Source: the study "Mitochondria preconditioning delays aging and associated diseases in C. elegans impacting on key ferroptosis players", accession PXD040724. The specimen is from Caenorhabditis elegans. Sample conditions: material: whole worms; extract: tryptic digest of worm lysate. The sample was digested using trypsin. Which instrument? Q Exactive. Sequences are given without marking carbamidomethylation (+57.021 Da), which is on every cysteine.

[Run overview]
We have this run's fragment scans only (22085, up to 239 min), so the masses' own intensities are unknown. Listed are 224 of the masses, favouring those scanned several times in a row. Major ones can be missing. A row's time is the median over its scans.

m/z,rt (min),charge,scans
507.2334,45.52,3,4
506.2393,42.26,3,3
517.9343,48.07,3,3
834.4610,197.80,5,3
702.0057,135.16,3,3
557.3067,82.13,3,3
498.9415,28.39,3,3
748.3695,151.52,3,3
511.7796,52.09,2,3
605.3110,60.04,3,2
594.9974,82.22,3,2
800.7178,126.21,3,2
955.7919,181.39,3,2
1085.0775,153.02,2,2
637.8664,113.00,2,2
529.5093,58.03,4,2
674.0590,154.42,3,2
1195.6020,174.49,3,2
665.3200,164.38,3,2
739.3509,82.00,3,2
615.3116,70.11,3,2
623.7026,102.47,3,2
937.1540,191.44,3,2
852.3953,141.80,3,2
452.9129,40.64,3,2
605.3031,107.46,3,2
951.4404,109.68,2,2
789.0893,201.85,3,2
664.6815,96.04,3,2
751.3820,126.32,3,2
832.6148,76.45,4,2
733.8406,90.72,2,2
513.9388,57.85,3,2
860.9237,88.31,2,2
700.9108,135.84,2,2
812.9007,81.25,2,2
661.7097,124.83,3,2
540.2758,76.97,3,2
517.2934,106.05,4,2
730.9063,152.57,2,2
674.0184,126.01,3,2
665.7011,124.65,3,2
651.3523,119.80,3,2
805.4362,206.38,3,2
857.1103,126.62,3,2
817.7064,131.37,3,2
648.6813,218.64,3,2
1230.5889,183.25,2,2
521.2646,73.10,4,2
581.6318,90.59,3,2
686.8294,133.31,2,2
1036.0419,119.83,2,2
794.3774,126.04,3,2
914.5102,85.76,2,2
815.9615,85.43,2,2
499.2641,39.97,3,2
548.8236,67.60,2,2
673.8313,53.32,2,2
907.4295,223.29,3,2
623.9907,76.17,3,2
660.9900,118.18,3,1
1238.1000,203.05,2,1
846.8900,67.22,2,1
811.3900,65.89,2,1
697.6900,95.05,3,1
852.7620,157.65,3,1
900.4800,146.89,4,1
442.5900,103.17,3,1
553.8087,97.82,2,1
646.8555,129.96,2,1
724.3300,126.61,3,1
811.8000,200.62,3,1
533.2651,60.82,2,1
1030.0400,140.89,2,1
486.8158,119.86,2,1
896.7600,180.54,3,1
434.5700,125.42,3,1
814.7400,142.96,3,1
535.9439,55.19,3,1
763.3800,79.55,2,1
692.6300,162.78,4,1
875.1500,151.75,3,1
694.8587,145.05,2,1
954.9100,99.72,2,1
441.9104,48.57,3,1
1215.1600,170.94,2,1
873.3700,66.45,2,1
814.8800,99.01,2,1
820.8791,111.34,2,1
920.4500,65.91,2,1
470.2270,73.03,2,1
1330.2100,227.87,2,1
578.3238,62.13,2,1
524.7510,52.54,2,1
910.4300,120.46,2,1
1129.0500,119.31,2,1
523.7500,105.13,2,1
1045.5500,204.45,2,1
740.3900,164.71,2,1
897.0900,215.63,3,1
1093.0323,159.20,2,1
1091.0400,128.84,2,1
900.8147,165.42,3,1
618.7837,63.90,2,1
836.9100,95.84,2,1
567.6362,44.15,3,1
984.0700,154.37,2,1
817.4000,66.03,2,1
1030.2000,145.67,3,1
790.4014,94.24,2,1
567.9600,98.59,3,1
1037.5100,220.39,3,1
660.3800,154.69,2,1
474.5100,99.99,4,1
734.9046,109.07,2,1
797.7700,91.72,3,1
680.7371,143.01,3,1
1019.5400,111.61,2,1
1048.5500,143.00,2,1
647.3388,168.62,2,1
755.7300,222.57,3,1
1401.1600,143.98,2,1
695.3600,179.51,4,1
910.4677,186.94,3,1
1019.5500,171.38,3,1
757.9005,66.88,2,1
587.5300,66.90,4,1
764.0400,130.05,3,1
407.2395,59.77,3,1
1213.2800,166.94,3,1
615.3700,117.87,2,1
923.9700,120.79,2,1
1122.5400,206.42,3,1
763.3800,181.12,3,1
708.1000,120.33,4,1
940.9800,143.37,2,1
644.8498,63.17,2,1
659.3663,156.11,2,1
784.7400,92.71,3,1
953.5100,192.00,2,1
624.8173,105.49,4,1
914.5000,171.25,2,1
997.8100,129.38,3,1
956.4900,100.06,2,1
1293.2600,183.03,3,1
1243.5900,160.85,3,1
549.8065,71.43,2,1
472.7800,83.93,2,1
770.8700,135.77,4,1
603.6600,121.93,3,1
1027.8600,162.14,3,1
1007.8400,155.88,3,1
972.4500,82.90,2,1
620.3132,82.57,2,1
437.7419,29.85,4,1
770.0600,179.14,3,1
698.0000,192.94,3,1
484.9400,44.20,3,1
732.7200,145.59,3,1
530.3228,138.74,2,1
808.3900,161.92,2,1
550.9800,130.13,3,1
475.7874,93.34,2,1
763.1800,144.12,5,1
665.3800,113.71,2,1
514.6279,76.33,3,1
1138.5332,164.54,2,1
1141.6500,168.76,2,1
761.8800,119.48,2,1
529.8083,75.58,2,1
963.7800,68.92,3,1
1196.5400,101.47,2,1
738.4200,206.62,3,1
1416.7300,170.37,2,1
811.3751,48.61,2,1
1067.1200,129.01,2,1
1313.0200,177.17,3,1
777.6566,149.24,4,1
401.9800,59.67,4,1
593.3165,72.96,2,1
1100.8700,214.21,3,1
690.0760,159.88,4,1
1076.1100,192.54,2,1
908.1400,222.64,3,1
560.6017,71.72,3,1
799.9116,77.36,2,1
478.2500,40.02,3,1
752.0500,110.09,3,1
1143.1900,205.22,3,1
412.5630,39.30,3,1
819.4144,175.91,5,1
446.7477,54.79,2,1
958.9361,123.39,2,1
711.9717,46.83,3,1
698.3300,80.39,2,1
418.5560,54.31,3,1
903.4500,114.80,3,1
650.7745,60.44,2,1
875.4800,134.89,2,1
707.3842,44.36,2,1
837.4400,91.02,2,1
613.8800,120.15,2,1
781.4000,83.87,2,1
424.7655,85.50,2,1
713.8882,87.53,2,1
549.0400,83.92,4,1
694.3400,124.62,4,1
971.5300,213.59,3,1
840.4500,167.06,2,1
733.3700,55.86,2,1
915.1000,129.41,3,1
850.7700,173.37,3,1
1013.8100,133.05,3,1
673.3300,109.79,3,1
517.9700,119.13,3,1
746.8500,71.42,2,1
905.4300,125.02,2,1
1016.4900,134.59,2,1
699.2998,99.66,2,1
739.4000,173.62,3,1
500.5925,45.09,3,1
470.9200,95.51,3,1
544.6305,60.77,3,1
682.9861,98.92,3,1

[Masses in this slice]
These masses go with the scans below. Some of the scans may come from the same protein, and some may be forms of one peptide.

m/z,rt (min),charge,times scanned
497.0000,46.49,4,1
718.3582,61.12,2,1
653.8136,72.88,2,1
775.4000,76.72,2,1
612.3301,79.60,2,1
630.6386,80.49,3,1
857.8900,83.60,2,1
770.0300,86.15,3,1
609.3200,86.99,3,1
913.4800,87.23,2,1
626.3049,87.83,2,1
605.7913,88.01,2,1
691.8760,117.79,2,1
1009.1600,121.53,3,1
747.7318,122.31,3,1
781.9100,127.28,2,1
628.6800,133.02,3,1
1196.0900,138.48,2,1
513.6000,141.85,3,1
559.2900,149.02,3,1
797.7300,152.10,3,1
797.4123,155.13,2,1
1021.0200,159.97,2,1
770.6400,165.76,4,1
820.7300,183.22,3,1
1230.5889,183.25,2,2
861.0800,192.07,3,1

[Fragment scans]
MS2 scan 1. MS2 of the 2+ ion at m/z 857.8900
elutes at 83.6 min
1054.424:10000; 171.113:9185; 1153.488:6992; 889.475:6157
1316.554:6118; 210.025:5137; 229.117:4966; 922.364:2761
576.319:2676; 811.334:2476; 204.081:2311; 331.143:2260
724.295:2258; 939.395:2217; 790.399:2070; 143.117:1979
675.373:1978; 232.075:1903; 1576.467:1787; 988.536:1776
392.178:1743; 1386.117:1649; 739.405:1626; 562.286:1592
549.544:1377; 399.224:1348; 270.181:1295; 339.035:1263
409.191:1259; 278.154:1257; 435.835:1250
Interpretation: VAVEYVDQSGEEMMK
Certainty: very high
From: Mitotic checkpoint protein bub-3 (bub-3, Q9XWH0)
Peak identities: a2 = 143.117; b2 = 171.113; int. VE = 229.117; b3 = 270.181; y2 = 278.154; b4 = 399.224; y3 = 409.191; b5 = 562.286; y6 = 724.295; y7 = 811.334; y8-NH3 = 922.364; y8 = 939.395; y9 = 1054.424; y10 = 1153.488; y11 = 1316.554

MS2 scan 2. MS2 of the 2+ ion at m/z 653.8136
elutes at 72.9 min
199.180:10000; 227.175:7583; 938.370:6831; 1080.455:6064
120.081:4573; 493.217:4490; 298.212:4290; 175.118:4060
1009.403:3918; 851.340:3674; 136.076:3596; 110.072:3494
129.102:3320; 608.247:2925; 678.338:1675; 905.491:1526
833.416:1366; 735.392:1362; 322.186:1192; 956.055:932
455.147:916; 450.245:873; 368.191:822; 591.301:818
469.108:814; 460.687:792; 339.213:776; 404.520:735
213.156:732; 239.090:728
Interpretation: LLAASGWDGTCR
Certainty: very high
From: Mitotic checkpoint protein bub-3 (bub-3, Q9XWH0)
Peak identities: y1 = 175.118; a2 = 199.180; b2 = 227.175; b3 = 298.212; y8-H2O^2 = 460.687; y4 = 493.217; y5 = 608.247; y7 = 851.340; y8 = 938.370; y9 = 1009.403; y10 = 1080.455

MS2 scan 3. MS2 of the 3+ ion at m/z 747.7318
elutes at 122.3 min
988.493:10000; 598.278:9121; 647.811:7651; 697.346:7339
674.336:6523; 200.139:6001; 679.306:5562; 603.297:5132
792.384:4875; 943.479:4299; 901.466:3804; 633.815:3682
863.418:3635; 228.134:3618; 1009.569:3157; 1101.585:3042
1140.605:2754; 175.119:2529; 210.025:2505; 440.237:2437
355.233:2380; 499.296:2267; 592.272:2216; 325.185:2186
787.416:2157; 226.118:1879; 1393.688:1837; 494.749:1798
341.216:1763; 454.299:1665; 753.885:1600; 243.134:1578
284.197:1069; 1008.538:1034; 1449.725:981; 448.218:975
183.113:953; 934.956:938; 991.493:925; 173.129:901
Interpretation: NIKPQVLSEMISNLAYQHR
Certainty: very high
From: Proteasome subunit beta type-3 (pbs-3, Q23237)
Peak identities: y1 = 175.119; a2 = 200.139; int. PQ = 226.118; b2 = 228.134; int. PQV = 325.185; int. QVL = 341.216; y3 = 440.237; y8^2 = 494.749; y4 = 603.297; y5 = 674.336; y6 = 787.416; y7 = 901.466; y16-NH3^2 = 934.956; y16^2 = 943.479; y8 = 988.493; b9 = 1009.569; y9 = 1101.585; b10 = 1140.605

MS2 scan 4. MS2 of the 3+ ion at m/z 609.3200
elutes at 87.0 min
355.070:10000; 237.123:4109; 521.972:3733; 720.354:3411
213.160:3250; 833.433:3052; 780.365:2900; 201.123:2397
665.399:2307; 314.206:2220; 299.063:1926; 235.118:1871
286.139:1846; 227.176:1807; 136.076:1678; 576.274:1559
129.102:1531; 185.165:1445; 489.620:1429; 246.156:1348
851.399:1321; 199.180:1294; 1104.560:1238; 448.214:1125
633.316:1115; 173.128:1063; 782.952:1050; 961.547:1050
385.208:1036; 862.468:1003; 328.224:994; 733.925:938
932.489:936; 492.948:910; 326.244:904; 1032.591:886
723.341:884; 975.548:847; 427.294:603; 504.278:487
Interpretation: VTDKVYVGLAGFQSDAR
Certainty: very high
From: Proteasome subunit beta type-3 (pbs-3, Q23237)
Peak identities: imm(Y) = 136.076; a2 = 173.128; b2 = 201.123; y2 = 246.156; y4 = 448.214; y5 = 576.274; y12-H2O^2 = 633.316; y6 = 723.341; y7 = 780.365; y8 = 851.399; b8 = 862.468; b9 = 975.548

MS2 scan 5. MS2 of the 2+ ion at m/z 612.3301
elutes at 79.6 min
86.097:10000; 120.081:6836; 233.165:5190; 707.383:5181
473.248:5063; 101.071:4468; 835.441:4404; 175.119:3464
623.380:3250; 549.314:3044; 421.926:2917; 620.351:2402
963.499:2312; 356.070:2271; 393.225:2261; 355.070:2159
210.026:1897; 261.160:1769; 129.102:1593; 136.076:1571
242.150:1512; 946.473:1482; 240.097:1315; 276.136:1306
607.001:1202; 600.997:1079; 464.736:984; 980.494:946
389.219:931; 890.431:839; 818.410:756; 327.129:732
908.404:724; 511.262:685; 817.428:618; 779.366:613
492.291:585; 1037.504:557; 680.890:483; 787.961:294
Interpretation: LFQQSAGVFAR
Certainty: very high
From: Apoptosis-linked gene 2-interacting protein X 1 (alx-1, P34552)
Peak identities: imm(L/I) = 86.097; imm(Q) = 101.071; imm(F) = 120.081; y1 = 175.119; a2 = 233.165; b2 = 261.160; int. FQ = 276.136; b3 = 389.219; y3 = 393.225; y9-H2O^2 = 473.248; y4 = 492.291; y5 = 549.314; y6 = 620.351; y7 = 707.383; y8-H2O = 817.428; y8-NH3 = 818.410; y8 = 835.441; y9-NH3 = 946.473; y9 = 963.499

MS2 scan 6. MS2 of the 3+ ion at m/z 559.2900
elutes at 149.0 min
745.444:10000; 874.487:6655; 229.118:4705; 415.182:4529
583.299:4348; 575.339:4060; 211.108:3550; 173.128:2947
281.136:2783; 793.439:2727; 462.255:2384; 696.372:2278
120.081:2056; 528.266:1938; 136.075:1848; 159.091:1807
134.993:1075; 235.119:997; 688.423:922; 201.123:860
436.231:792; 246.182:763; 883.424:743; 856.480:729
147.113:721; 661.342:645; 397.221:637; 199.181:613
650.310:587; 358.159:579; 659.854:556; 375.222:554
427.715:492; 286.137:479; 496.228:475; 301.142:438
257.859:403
Interpretation: SLPHFNWPLFFNR isolated at M+1
Certainty: high
Peak identities: imm(F) = 120.081; imm(W) = 159.091; a2 = 173.128; b2 = 201.123; y6^2 = 397.221; y3 = 436.231; int. PHFN = 496.228; y4 = 583.299; y6 = 793.439

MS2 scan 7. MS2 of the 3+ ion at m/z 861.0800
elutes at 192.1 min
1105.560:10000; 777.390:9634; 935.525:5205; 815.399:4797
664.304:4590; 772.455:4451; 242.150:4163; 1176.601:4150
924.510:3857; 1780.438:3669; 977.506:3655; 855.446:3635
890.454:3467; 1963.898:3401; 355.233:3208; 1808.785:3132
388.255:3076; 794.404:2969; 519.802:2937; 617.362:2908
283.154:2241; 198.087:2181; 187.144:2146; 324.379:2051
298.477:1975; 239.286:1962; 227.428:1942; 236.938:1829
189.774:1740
Interpretation: ENMKPDELFEATAQSILSCLER
Certainty: low
From: Proteasome subunit beta type-3 (pbs-3, Q23237), if the peptide is right
Peak identities: y5 = 664.304; y6 = 777.390; y8 = 977.506; y9 = 1105.560; y10 = 1176.601

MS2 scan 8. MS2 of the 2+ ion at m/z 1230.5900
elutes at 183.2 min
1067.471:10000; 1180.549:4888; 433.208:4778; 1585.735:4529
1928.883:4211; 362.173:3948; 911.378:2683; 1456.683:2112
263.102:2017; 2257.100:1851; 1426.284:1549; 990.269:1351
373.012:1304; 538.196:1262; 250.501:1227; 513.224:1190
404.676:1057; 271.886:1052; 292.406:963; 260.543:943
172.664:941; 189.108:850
Interpretation: DFVAVGTGQEYLLGVCENFWR
Certainty: high
From: Proteasome subunit beta type-3 (pbs-3, Q23237)
Peak identities: b2 = 263.102; b3 = 362.173; b4 = 433.208; y6 = 911.378; y8 = 1067.471; y9 = 1180.549; y11 = 1456.683; y12 = 1585.735; y16 = 1928.883

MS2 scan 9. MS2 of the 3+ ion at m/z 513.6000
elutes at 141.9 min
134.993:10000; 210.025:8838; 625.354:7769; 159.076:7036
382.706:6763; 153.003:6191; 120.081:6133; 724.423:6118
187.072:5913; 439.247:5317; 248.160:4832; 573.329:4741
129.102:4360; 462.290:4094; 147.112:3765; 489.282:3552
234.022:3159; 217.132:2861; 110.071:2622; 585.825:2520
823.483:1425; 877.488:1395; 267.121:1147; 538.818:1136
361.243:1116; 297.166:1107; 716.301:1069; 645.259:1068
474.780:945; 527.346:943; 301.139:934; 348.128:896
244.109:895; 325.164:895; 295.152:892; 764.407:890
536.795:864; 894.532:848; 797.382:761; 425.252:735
Interpretation: DAASGWGAVVYTITK
Certainty: very high
From: Proteasome subunit beta type-3 (pbs-3, Q23237)
Peak identities: y1-H2O = 129.102; y1 = 147.112; a2 = 159.076; b2 = 187.072; int. GW = 244.109; y2 = 248.160; y3 = 361.243; y8-NH3^2 = 439.247; y4 = 462.290; y5 = 625.354; b7 = 645.259; b8 = 716.301; y6 = 724.423; y7 = 823.483; y8-NH3 = 877.488; y8 = 894.532

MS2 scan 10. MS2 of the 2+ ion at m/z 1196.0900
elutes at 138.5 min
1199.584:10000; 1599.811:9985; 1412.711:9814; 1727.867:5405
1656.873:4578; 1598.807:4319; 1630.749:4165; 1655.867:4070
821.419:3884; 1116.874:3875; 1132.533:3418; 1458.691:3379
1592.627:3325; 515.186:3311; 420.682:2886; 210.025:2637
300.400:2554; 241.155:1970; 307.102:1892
Interpretation: SYGNGAIESVNVSSSVYAMDVLK isolated at M+1
Certainty: low
Also possible: SYGN(+0.98)GAIESVNVSSSVYAMDVLK (very low)
The extra dalton could be deamidation or an isotope peak.
From: Mitotic checkpoint protein bub-3 (bub-3, Q9XWH0), if the peptide is right
Peak identities under the best match: y7-H2O = 821.419; y11 = 1199.584; y13 = 1412.711; y15 = 1598.807; y15 M+1 = 1599.811; y16 = 1727.867

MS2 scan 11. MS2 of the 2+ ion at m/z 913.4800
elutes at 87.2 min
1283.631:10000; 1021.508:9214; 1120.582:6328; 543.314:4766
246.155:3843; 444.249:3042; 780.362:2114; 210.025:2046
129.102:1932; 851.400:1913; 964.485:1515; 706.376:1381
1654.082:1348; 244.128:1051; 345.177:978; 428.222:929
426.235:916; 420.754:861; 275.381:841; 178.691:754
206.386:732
The same neutral mass as scan 4, at another charge and at about the same time. Shared peaks include scan 4's y2, y7 and y8.
Interpretation: VTDKVYVGLAGFQSDAR
Certainty: very high
From: Proteasome subunit beta type-3 (pbs-3, Q23237)
Peak identities: int. DK = 244.128; y2 = 246.155; int. TDK = 345.177; b4-H2O = 426.235; b4 = 444.249; b5 = 543.314; b6 = 706.376; y7 = 780.362; y8 = 851.400; y9 = 964.485; y10 = 1021.508; y11 = 1120.582; y12 = 1283.631

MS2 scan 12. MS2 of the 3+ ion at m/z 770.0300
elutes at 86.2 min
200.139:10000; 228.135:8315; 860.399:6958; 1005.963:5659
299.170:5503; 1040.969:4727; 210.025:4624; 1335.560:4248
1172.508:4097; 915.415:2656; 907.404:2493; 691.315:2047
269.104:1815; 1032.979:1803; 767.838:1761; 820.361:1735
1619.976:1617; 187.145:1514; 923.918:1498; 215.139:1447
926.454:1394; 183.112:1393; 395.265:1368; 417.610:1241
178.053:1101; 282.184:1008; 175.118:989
Interpretation: NLAYQALAQYHQSEVCGEAR
Certainty: very high
From: Apoptosis-linked gene 2-interacting protein X 1 (alx-1, P34552)
Peak identities: y1 = 175.118; a2 = 200.139; b2 = 228.135; b3 = 299.170; y6 = 691.315; y13^2 = 767.838; y7 = 820.361; y8 = 907.404; y16-NH3^2 = 915.415; y16^2 = 923.918; y18^2 = 1040.969; y10 = 1172.508; y11 = 1335.560

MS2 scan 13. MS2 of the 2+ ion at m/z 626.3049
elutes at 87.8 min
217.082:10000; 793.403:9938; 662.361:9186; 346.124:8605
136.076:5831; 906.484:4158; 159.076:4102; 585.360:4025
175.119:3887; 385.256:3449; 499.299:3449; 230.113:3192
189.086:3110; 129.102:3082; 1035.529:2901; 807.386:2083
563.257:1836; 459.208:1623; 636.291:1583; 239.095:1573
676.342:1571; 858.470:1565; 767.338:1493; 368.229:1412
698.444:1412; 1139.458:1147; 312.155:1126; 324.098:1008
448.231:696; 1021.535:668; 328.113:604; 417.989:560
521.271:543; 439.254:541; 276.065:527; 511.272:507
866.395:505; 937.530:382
Interpretation: TDELMYNPIR
Certainty: very high
From: Glutathione peroxidase (gpx-5, Q93204)
Peak identities: imm(Y) = 136.076; y1 = 175.119; a2 = 189.086; b2 = 217.082; b3-H2O = 328.113; b3 = 346.124; y3-NH3 = 368.229; y3 = 385.256; b4 = 459.208; y4 = 499.299; y5 = 662.361; y6 = 793.403; y7 = 906.484; y8 = 1035.529
Probable second peptide in the scan: TGAYCIPVIEK [z=2] - b2 = 159.076; b3 = 230.113; y5 = 585.360; y6 = 698.444; y7 = 858.470; y8 = 1021.535

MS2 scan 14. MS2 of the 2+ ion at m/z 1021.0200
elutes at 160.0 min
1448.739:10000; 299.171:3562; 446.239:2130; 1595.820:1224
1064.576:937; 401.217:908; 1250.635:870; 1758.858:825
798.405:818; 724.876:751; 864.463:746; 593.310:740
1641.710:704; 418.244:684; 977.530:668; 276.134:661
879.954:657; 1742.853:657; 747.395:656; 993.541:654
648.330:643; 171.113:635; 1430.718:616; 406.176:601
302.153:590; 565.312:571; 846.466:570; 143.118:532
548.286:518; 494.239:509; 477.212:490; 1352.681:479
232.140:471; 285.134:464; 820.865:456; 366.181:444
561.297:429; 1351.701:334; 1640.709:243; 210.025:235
Interpretation: AVQFFPTGEAFVVSSIEGR
Certainty: very high
From: Mitotic checkpoint protein bub-3 (bub-3, Q9XWH0)
Peak identities: a2 = 143.118; b2 = 171.113; y2 = 232.140; int. QF = 276.134; b3 = 299.171; a4 = 418.244; b4 = 446.239; y5 = 561.297; a5 = 565.312; b5 = 593.310; y6 = 648.330; y14^2 = 724.876; y7 = 747.395; y15^2 = 798.405; y8 = 846.466; y9 = 993.541; y10 = 1064.576; y12 = 1250.635; y14-H2O = 1430.718; y14 = 1448.739; y15 = 1595.820; y16 = 1742.853

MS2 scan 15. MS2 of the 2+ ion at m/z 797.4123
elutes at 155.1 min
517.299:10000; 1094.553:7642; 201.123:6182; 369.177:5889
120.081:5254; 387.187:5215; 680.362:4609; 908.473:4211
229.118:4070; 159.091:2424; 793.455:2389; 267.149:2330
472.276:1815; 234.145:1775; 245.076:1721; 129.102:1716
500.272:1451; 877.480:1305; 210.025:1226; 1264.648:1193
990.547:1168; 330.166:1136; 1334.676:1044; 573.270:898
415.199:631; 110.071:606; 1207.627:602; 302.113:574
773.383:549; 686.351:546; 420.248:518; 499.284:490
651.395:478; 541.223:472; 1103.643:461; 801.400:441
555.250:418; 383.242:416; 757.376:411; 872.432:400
Interpretation: DITGIWDIYPSVSK
Certainty: very high
From: Apoptosis-linked gene 2-interacting protein X 1 (alx-1, P34552)
Peak identities: y1-H2O = 129.102; imm(W) = 159.091; a2 = 201.123; b2 = 229.118; y2 = 234.145; int. WD = 302.113; b3 = 330.166; b4-H2O = 369.177; b4 = 387.187; int. IWD = 415.199; y4 = 420.248; a5 = 472.276; y5-H2O = 499.284; b5 = 500.272; y5 = 517.299; y6 = 680.362; b6 = 686.351; y8 = 908.473; y9 = 1094.553; y10 = 1207.627; y11 = 1264.648

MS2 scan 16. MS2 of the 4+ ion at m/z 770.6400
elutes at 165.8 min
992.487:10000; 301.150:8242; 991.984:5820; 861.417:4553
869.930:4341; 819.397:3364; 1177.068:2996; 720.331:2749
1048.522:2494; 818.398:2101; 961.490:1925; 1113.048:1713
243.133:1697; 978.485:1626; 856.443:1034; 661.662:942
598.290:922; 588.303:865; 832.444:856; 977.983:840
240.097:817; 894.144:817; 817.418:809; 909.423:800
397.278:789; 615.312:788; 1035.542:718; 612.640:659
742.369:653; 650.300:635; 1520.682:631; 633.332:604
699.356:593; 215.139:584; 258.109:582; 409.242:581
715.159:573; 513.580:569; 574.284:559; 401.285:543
Interpretation: FRFHPTAWSHGDVVTPFIEQLLAEPAN
Certainty: high
From: Glutathione peroxidase (gpx-5, Q93204)
Peak identities: int. IE-CO = 215.139; int. EQ-H2O = 240.097; int. IE = 243.133; int. EQ = 258.109; y3 = 301.150; b13^3 = 513.580; b4 = 588.303; b16^3 = 612.640; int. PFIEQ = 615.312; b17^3 = 661.662; b18^3 = 699.356; b12^2 = 720.331; b19^3 = 742.369; b14^2 = 819.397; b15-NH3^2 = 861.417; b15^2 = 869.930; b17^2 = 991.984; b17^2 M+1 = 992.487; b18^2 = 1048.522; b19^2 = 1113.048; b20^2 = 1177.068

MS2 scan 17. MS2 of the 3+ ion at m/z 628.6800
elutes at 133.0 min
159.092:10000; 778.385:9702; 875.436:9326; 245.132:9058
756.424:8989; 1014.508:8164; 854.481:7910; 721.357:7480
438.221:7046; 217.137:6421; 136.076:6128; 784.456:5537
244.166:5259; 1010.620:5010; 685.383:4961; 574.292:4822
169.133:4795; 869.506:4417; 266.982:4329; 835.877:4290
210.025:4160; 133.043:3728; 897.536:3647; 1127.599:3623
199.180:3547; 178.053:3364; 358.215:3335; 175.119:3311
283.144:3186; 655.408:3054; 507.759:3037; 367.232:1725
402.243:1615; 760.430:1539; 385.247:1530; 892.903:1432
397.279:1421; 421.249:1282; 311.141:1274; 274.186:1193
Interpretation: no confident match

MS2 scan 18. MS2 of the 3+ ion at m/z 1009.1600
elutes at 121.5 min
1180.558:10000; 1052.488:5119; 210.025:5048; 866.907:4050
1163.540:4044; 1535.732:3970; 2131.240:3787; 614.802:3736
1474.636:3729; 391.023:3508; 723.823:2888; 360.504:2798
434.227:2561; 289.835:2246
Interpretation: RVQSSLDTQETLMN(+0.98)QIQAANNTFTGEK
Certainty: very low
Also possible: RVQSSLDTQETLMNQIQAANNTFTGEK isolated at M+1 (very low); RVQ(+0.98)SSLDTQETLMNQIQAANNTFTGEK (very low); RVQSSLDTQ(+0.98)ETLMNQIQAANNTFTGEK (very low)
The extra dalton could be deamidation or an isotope peak.
From: Apoptosis-linked gene 2-interacting protein X 1 (alx-1, P34552), if the peptide is right
Peak identities under the best match: y4 = 434.227; b11-NH3^2 = 614.802; b15^2 = 866.907; y10 = 1052.488; y11-NH3 = 1163.540; y11 = 1180.558

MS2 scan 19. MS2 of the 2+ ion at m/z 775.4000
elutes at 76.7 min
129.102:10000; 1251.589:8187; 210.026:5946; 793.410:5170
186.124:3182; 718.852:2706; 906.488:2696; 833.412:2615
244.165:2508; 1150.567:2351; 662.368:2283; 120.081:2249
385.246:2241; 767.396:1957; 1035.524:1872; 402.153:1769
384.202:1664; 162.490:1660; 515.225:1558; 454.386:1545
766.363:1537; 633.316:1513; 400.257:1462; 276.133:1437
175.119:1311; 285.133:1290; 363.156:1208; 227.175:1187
Against scan 13, this peptide measures about 298.19 Da heavier. Recurring here: that scan's y1, y5, y6, y7 and y8.
Interpretation: IGKTDELMYNPIR
Certainty: high
From: Glutathione peroxidase (gpx-5, Q93204)
Peak identities: y1 = 175.119; b4 = 400.257; y5 = 662.368; y12^2 = 718.852; y6 = 793.410; y7 = 906.488; y8 = 1035.524; y9 = 1150.567; y10 = 1251.589

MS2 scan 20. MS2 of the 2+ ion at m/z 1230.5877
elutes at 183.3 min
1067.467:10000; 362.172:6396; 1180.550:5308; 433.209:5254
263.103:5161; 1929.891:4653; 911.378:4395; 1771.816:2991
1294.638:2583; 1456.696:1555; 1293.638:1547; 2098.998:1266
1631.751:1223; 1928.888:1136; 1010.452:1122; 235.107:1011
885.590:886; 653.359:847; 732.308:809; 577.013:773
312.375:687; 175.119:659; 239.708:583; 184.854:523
The same precursor as scan 8 and at about the same time. The peaks in common include scan 8's b2, b3, b4, y6, y8, y9, y11 and y16.
Interpretation: DFVAVGTGQEYLLGVCENFWR
Certainty: very high
From: Proteasome subunit beta type-3 (pbs-3, Q23237)
Peak identities: y1 = 175.119; a2 = 235.107; b2 = 263.103; b3 = 362.172; b4 = 433.209; y6 = 911.378; y7 = 1010.452; y8 = 1067.467; y9 = 1180.550; y10 = 1293.638; y11 = 1456.696; y16 = 1928.888; y18 = 2098.998

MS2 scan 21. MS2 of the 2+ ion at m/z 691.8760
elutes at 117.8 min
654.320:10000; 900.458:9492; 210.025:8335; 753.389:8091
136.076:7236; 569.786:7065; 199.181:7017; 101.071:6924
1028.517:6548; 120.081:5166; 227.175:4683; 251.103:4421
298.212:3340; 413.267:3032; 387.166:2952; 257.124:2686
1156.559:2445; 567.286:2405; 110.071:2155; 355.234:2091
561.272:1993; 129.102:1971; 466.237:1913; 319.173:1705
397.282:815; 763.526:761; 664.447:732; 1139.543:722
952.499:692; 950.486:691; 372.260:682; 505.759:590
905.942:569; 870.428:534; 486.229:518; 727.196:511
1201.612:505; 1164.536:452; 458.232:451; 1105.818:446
Interpretation: LLQQFVSTFSGR
Certainty: very high
From: 28S ribosomal protein S18c, mitochondrial (mrps-18.c, Q22483)
Peak identities: imm(Q) = 101.071; imm(F) = 120.081; a2 = 199.181; b2 = 227.175; int. QQ = 257.124; y3 = 319.173; b3 = 355.234; y4 = 466.237; y9-H2O^2 = 505.759; y5 = 567.286; y10-H2O^2 = 569.786; y6 = 654.320; y7 = 753.389; y8 = 900.458; y9 = 1028.517; y10-NH3 = 1139.543

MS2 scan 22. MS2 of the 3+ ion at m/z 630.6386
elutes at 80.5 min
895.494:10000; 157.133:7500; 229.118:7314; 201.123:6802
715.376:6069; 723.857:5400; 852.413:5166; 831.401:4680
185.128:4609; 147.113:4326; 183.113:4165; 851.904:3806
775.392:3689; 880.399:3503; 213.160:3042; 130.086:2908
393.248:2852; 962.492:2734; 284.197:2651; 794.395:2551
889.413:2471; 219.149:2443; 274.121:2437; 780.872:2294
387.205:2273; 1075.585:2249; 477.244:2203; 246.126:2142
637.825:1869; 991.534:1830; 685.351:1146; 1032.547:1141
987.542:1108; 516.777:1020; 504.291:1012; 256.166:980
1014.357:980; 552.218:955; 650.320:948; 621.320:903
Interpretation: LDTNGDNQHPIYEFVK
Certainty: very high
From: Glutathione peroxidase (gpx-5, Q93204)
Peak identities: y1-NH3 = 130.086; y1 = 147.113; a2 = 201.123; b2 = 229.118; y3 = 393.248; y8^2 = 516.777; y10^2 = 637.825; int. PIYEF = 650.320; y5 = 685.351; y12^2 = 723.857; y13^2 = 780.872; y14^2 = 831.401; y15-NH3^2 = 880.399; y7 = 895.494; y8 = 1032.547

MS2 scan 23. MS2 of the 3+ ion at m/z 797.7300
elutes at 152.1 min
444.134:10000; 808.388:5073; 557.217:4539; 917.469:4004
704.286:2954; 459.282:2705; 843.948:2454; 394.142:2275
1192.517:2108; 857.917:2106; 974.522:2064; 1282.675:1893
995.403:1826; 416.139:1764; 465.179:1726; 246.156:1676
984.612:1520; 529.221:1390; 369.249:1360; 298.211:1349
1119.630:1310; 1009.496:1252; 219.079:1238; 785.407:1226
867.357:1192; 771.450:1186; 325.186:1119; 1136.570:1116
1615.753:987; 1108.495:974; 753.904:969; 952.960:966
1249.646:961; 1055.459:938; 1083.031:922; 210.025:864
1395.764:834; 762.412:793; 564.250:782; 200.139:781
Interpretation: DMFAVLVPVQVHNAMQSYDAR
Certainty: high
From: Apoptosis-linked gene 2-interacting protein X 1 (alx-1, P34552)
Peak identities: a2 = 219.079; y2 = 246.156; int. PVQ = 325.186; b3 = 394.142; b4 = 465.179; b5 = 564.250; y14^2 = 808.388; y15^2 = 857.917; y9 = 1055.459; y10 = 1192.517; y14 = 1615.753

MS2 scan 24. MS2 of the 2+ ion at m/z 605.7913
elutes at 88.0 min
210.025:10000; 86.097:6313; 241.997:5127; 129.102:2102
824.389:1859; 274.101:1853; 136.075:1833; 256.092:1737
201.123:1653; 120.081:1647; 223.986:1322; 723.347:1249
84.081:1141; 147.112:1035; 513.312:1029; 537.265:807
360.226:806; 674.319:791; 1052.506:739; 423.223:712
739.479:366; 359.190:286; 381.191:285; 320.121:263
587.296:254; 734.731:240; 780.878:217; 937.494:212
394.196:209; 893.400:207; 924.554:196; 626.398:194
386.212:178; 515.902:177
Interpretation: ASDITWNFEK
Certainty: very high
From: Glutathione peroxidase (gpx-5, Q93204)
Peak identities: imm(K-NH3) = 84.081; imm(L/I) = 86.097; imm(F) = 120.081; y1-H2O = 129.102; y1 = 147.112; b3-H2O = 256.092; b3 = 274.101; y3 = 423.223; y4 = 537.265; b6 = 674.319; y5 = 723.347; y6 = 824.389; y7 = 937.494; y8 = 1052.506

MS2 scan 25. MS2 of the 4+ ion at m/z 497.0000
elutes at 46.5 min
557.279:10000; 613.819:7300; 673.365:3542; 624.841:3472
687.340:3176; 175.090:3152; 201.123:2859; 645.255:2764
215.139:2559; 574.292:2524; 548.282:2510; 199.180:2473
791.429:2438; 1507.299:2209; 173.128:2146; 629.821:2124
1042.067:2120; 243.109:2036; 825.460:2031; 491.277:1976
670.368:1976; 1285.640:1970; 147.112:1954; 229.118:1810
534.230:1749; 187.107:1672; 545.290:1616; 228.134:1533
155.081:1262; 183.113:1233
Interpretation: AMAENQLINEEHISKEK isolated at M+1
Certainty: high
From: Apoptosis-linked gene 2-interacting protein X 1 (alx-1, P34552)
Peak identities: y1 = 147.112; int. IS-CO = 173.128; a2 = 175.090; int. IS-H2O = 183.113; int. IS = 201.123; int. IN = 228.134; int. NQ = 243.109; y4 = 491.277; y9-H2O^2 = 548.282; y9^2 = 557.279; y10^2 = 613.819; b6 = 645.255; y11^2 = 670.368; y13^2 = 791.429

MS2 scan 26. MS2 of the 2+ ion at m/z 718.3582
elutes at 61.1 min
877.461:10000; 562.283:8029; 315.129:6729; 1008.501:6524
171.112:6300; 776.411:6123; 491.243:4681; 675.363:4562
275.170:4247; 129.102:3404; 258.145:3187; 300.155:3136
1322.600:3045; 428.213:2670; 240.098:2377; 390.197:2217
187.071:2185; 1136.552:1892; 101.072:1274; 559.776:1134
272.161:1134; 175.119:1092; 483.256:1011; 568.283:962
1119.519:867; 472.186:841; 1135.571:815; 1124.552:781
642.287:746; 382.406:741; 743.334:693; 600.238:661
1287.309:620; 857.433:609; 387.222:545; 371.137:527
Interpretation: IGEQMTTIATDQK
Certainty: very high
From: Proteasome subunit beta type-3 (pbs-3, Q23237)
Peak identities: imm(Q) = 101.072; y1-H2O = 129.102; b2 = 171.112; int. GE = 187.071; y2-NH3 = 258.145; a3 = 272.161; y2 = 275.170; b3 = 300.155; int. GEQ = 315.129; int. TTIA = 387.222; y3 = 390.197; b4 = 428.213; y4 = 491.243; y10-H2O^2 = 559.776; y5 = 562.283; b6-H2O = 642.287; y6 = 675.363; b7-H2O = 743.334; y7 = 776.411; y8 = 877.461; y9 = 1008.501; y10 = 1136.552

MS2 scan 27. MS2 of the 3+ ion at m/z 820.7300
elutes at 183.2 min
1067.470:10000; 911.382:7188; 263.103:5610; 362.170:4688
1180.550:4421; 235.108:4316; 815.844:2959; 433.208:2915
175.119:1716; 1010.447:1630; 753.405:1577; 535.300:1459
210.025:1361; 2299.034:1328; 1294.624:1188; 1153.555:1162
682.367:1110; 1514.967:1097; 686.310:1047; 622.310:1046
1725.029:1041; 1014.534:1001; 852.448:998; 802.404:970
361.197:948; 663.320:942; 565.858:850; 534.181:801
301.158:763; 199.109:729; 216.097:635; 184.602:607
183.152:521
Same neutral mass as scan 8, at another charge and at about the same time. The peaks in common include scan 8's b2, b3, b4, y6, y8 and y9.
Interpretation: DFVAVGTGQEYLLGVCENFWR
Certainty: very high
From: Proteasome subunit beta type-3 (pbs-3, Q23237)
Peak identities: y1 = 175.119; int. GTG = 216.097; a2 = 235.108; b2 = 263.103; y2 = 361.197; b3 = 362.170; b4 = 433.208; y4 = 622.310; y6 = 911.382; y7 = 1010.447; y8 = 1067.470; y9 = 1180.550

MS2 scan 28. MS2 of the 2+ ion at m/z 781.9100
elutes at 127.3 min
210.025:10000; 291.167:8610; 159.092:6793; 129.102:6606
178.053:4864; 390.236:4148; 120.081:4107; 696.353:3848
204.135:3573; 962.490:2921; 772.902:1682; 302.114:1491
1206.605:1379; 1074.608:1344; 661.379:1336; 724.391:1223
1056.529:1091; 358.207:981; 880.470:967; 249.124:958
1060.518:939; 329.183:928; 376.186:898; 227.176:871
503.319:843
Interpretation: GLWDKDWSAIVSGK isolated at M+1
Certainty: very high
From: Apoptosis-linked gene 2-interacting protein X 1 (alx-1, P34552)
Peak identities: y1-H2O = 129.102; imm(W) = 159.092; y2 = 204.135; y3 = 291.167; int. WD = 302.114; y4 = 390.236; y5 = 503.319; y12^2 = 696.353; y9 = 962.490

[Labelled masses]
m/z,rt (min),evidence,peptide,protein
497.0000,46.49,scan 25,AMAENQLINEEHISKEK isolated at M+1,alx-1
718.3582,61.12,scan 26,IGEQMTTIATDQK,pbs-3
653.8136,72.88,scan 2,LLAASGWDGTCR,bub-3
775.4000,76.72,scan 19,IGKTDELMYNPIR,gpx-5
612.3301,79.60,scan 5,LFQQSAGVFAR,alx-1
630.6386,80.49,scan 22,LDTNGDNQHPIYEFVK,gpx-5
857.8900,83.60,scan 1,VAVEYVDQSGEEMMK,bub-3
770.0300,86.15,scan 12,NLAYQALAQYHQSEVCGEAR,alx-1
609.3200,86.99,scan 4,VTDKVYVGLAGFQSDAR,pbs-3
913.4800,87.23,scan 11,VTDKVYVGLAGFQSDAR,pbs-3
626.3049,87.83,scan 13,TDELMYNPIR,gpx-5
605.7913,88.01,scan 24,ASDITWNFEK,gpx-5
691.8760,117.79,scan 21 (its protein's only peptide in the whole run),LLQQFVSTFSGR,mrps-18.c (rests on one peptide)
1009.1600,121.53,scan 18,RVQSSLDTQETLMN(+0.98)QIQAANNTFTGEK (only a guess),"alx-1, if the peptide is right"
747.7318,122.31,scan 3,NIKPQVLSEMISNLAYQHR,pbs-3
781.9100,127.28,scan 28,GLWDKDWSAIVSGK isolated at M+1,alx-1
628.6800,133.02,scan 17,unassigned,-
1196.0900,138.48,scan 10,SYGNGAIESVNVSSSVYAMDVLK isolated at M+1 (only a guess),"bub-3, if the peptide is right"
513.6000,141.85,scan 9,DAASGWGAVVYTITK,pbs-3
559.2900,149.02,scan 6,SLPHFNWPLFFNR isolated at M+1,-
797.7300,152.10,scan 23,DMFAVLVPVQVHNAMQSYDAR,alx-1
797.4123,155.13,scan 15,DITGIWDIYPSVSK,alx-1
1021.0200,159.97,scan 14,AVQFFPTGEAFVVSSIEGR,bub-3
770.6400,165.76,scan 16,FRFHPTAWSHGDVVTPFIEQLLAEPAN,gpx-5
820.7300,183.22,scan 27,DFVAVGTGQEYLLGVCENFWR,pbs-3
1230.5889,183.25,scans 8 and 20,DFVAVGTGQEYLLGVCENFWR,pbs-3
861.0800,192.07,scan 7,ENMKPDELFEATAQSILSCLER (uncertain),"pbs-3, if the peptide is right"

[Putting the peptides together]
- Scans 1, 2 and 14: 3 peptides of Mitotic checkpoint protein bub-3 (bub-3, Q9XWH0). These scans cover residues 39-50 and 199-232 of its 343 residues. Scan 10 may belong here too.
- Scans 3, 4, 8, 9, 11, 20, 26 and 27: 5 peptides of Proteasome subunit beta type-3 (pbs-3, Q23237). These scans cover residues 28-40, 45-61, 81-99, 134-154 and 177-191 of its 204 residues. Scan 7 may belong here too.
- Scans 5, 12, 15, 23, 25 and 28: 6 peptides of Apoptosis-linked gene 2-interacting protein X 1 (alx-1, P34552). These scans cover residues 154-164, 240-273, 299-312, 359-379 and 593-609 of its 882 residues. Scan 18 may belong here too.
- Scans 13, 16, 19, 22 and 24: 5 peptides of Glutathione peroxidase (gpx-5, Q93204). These scans cover residues 139-154, 164-186 and 197-223 of its 223 residues.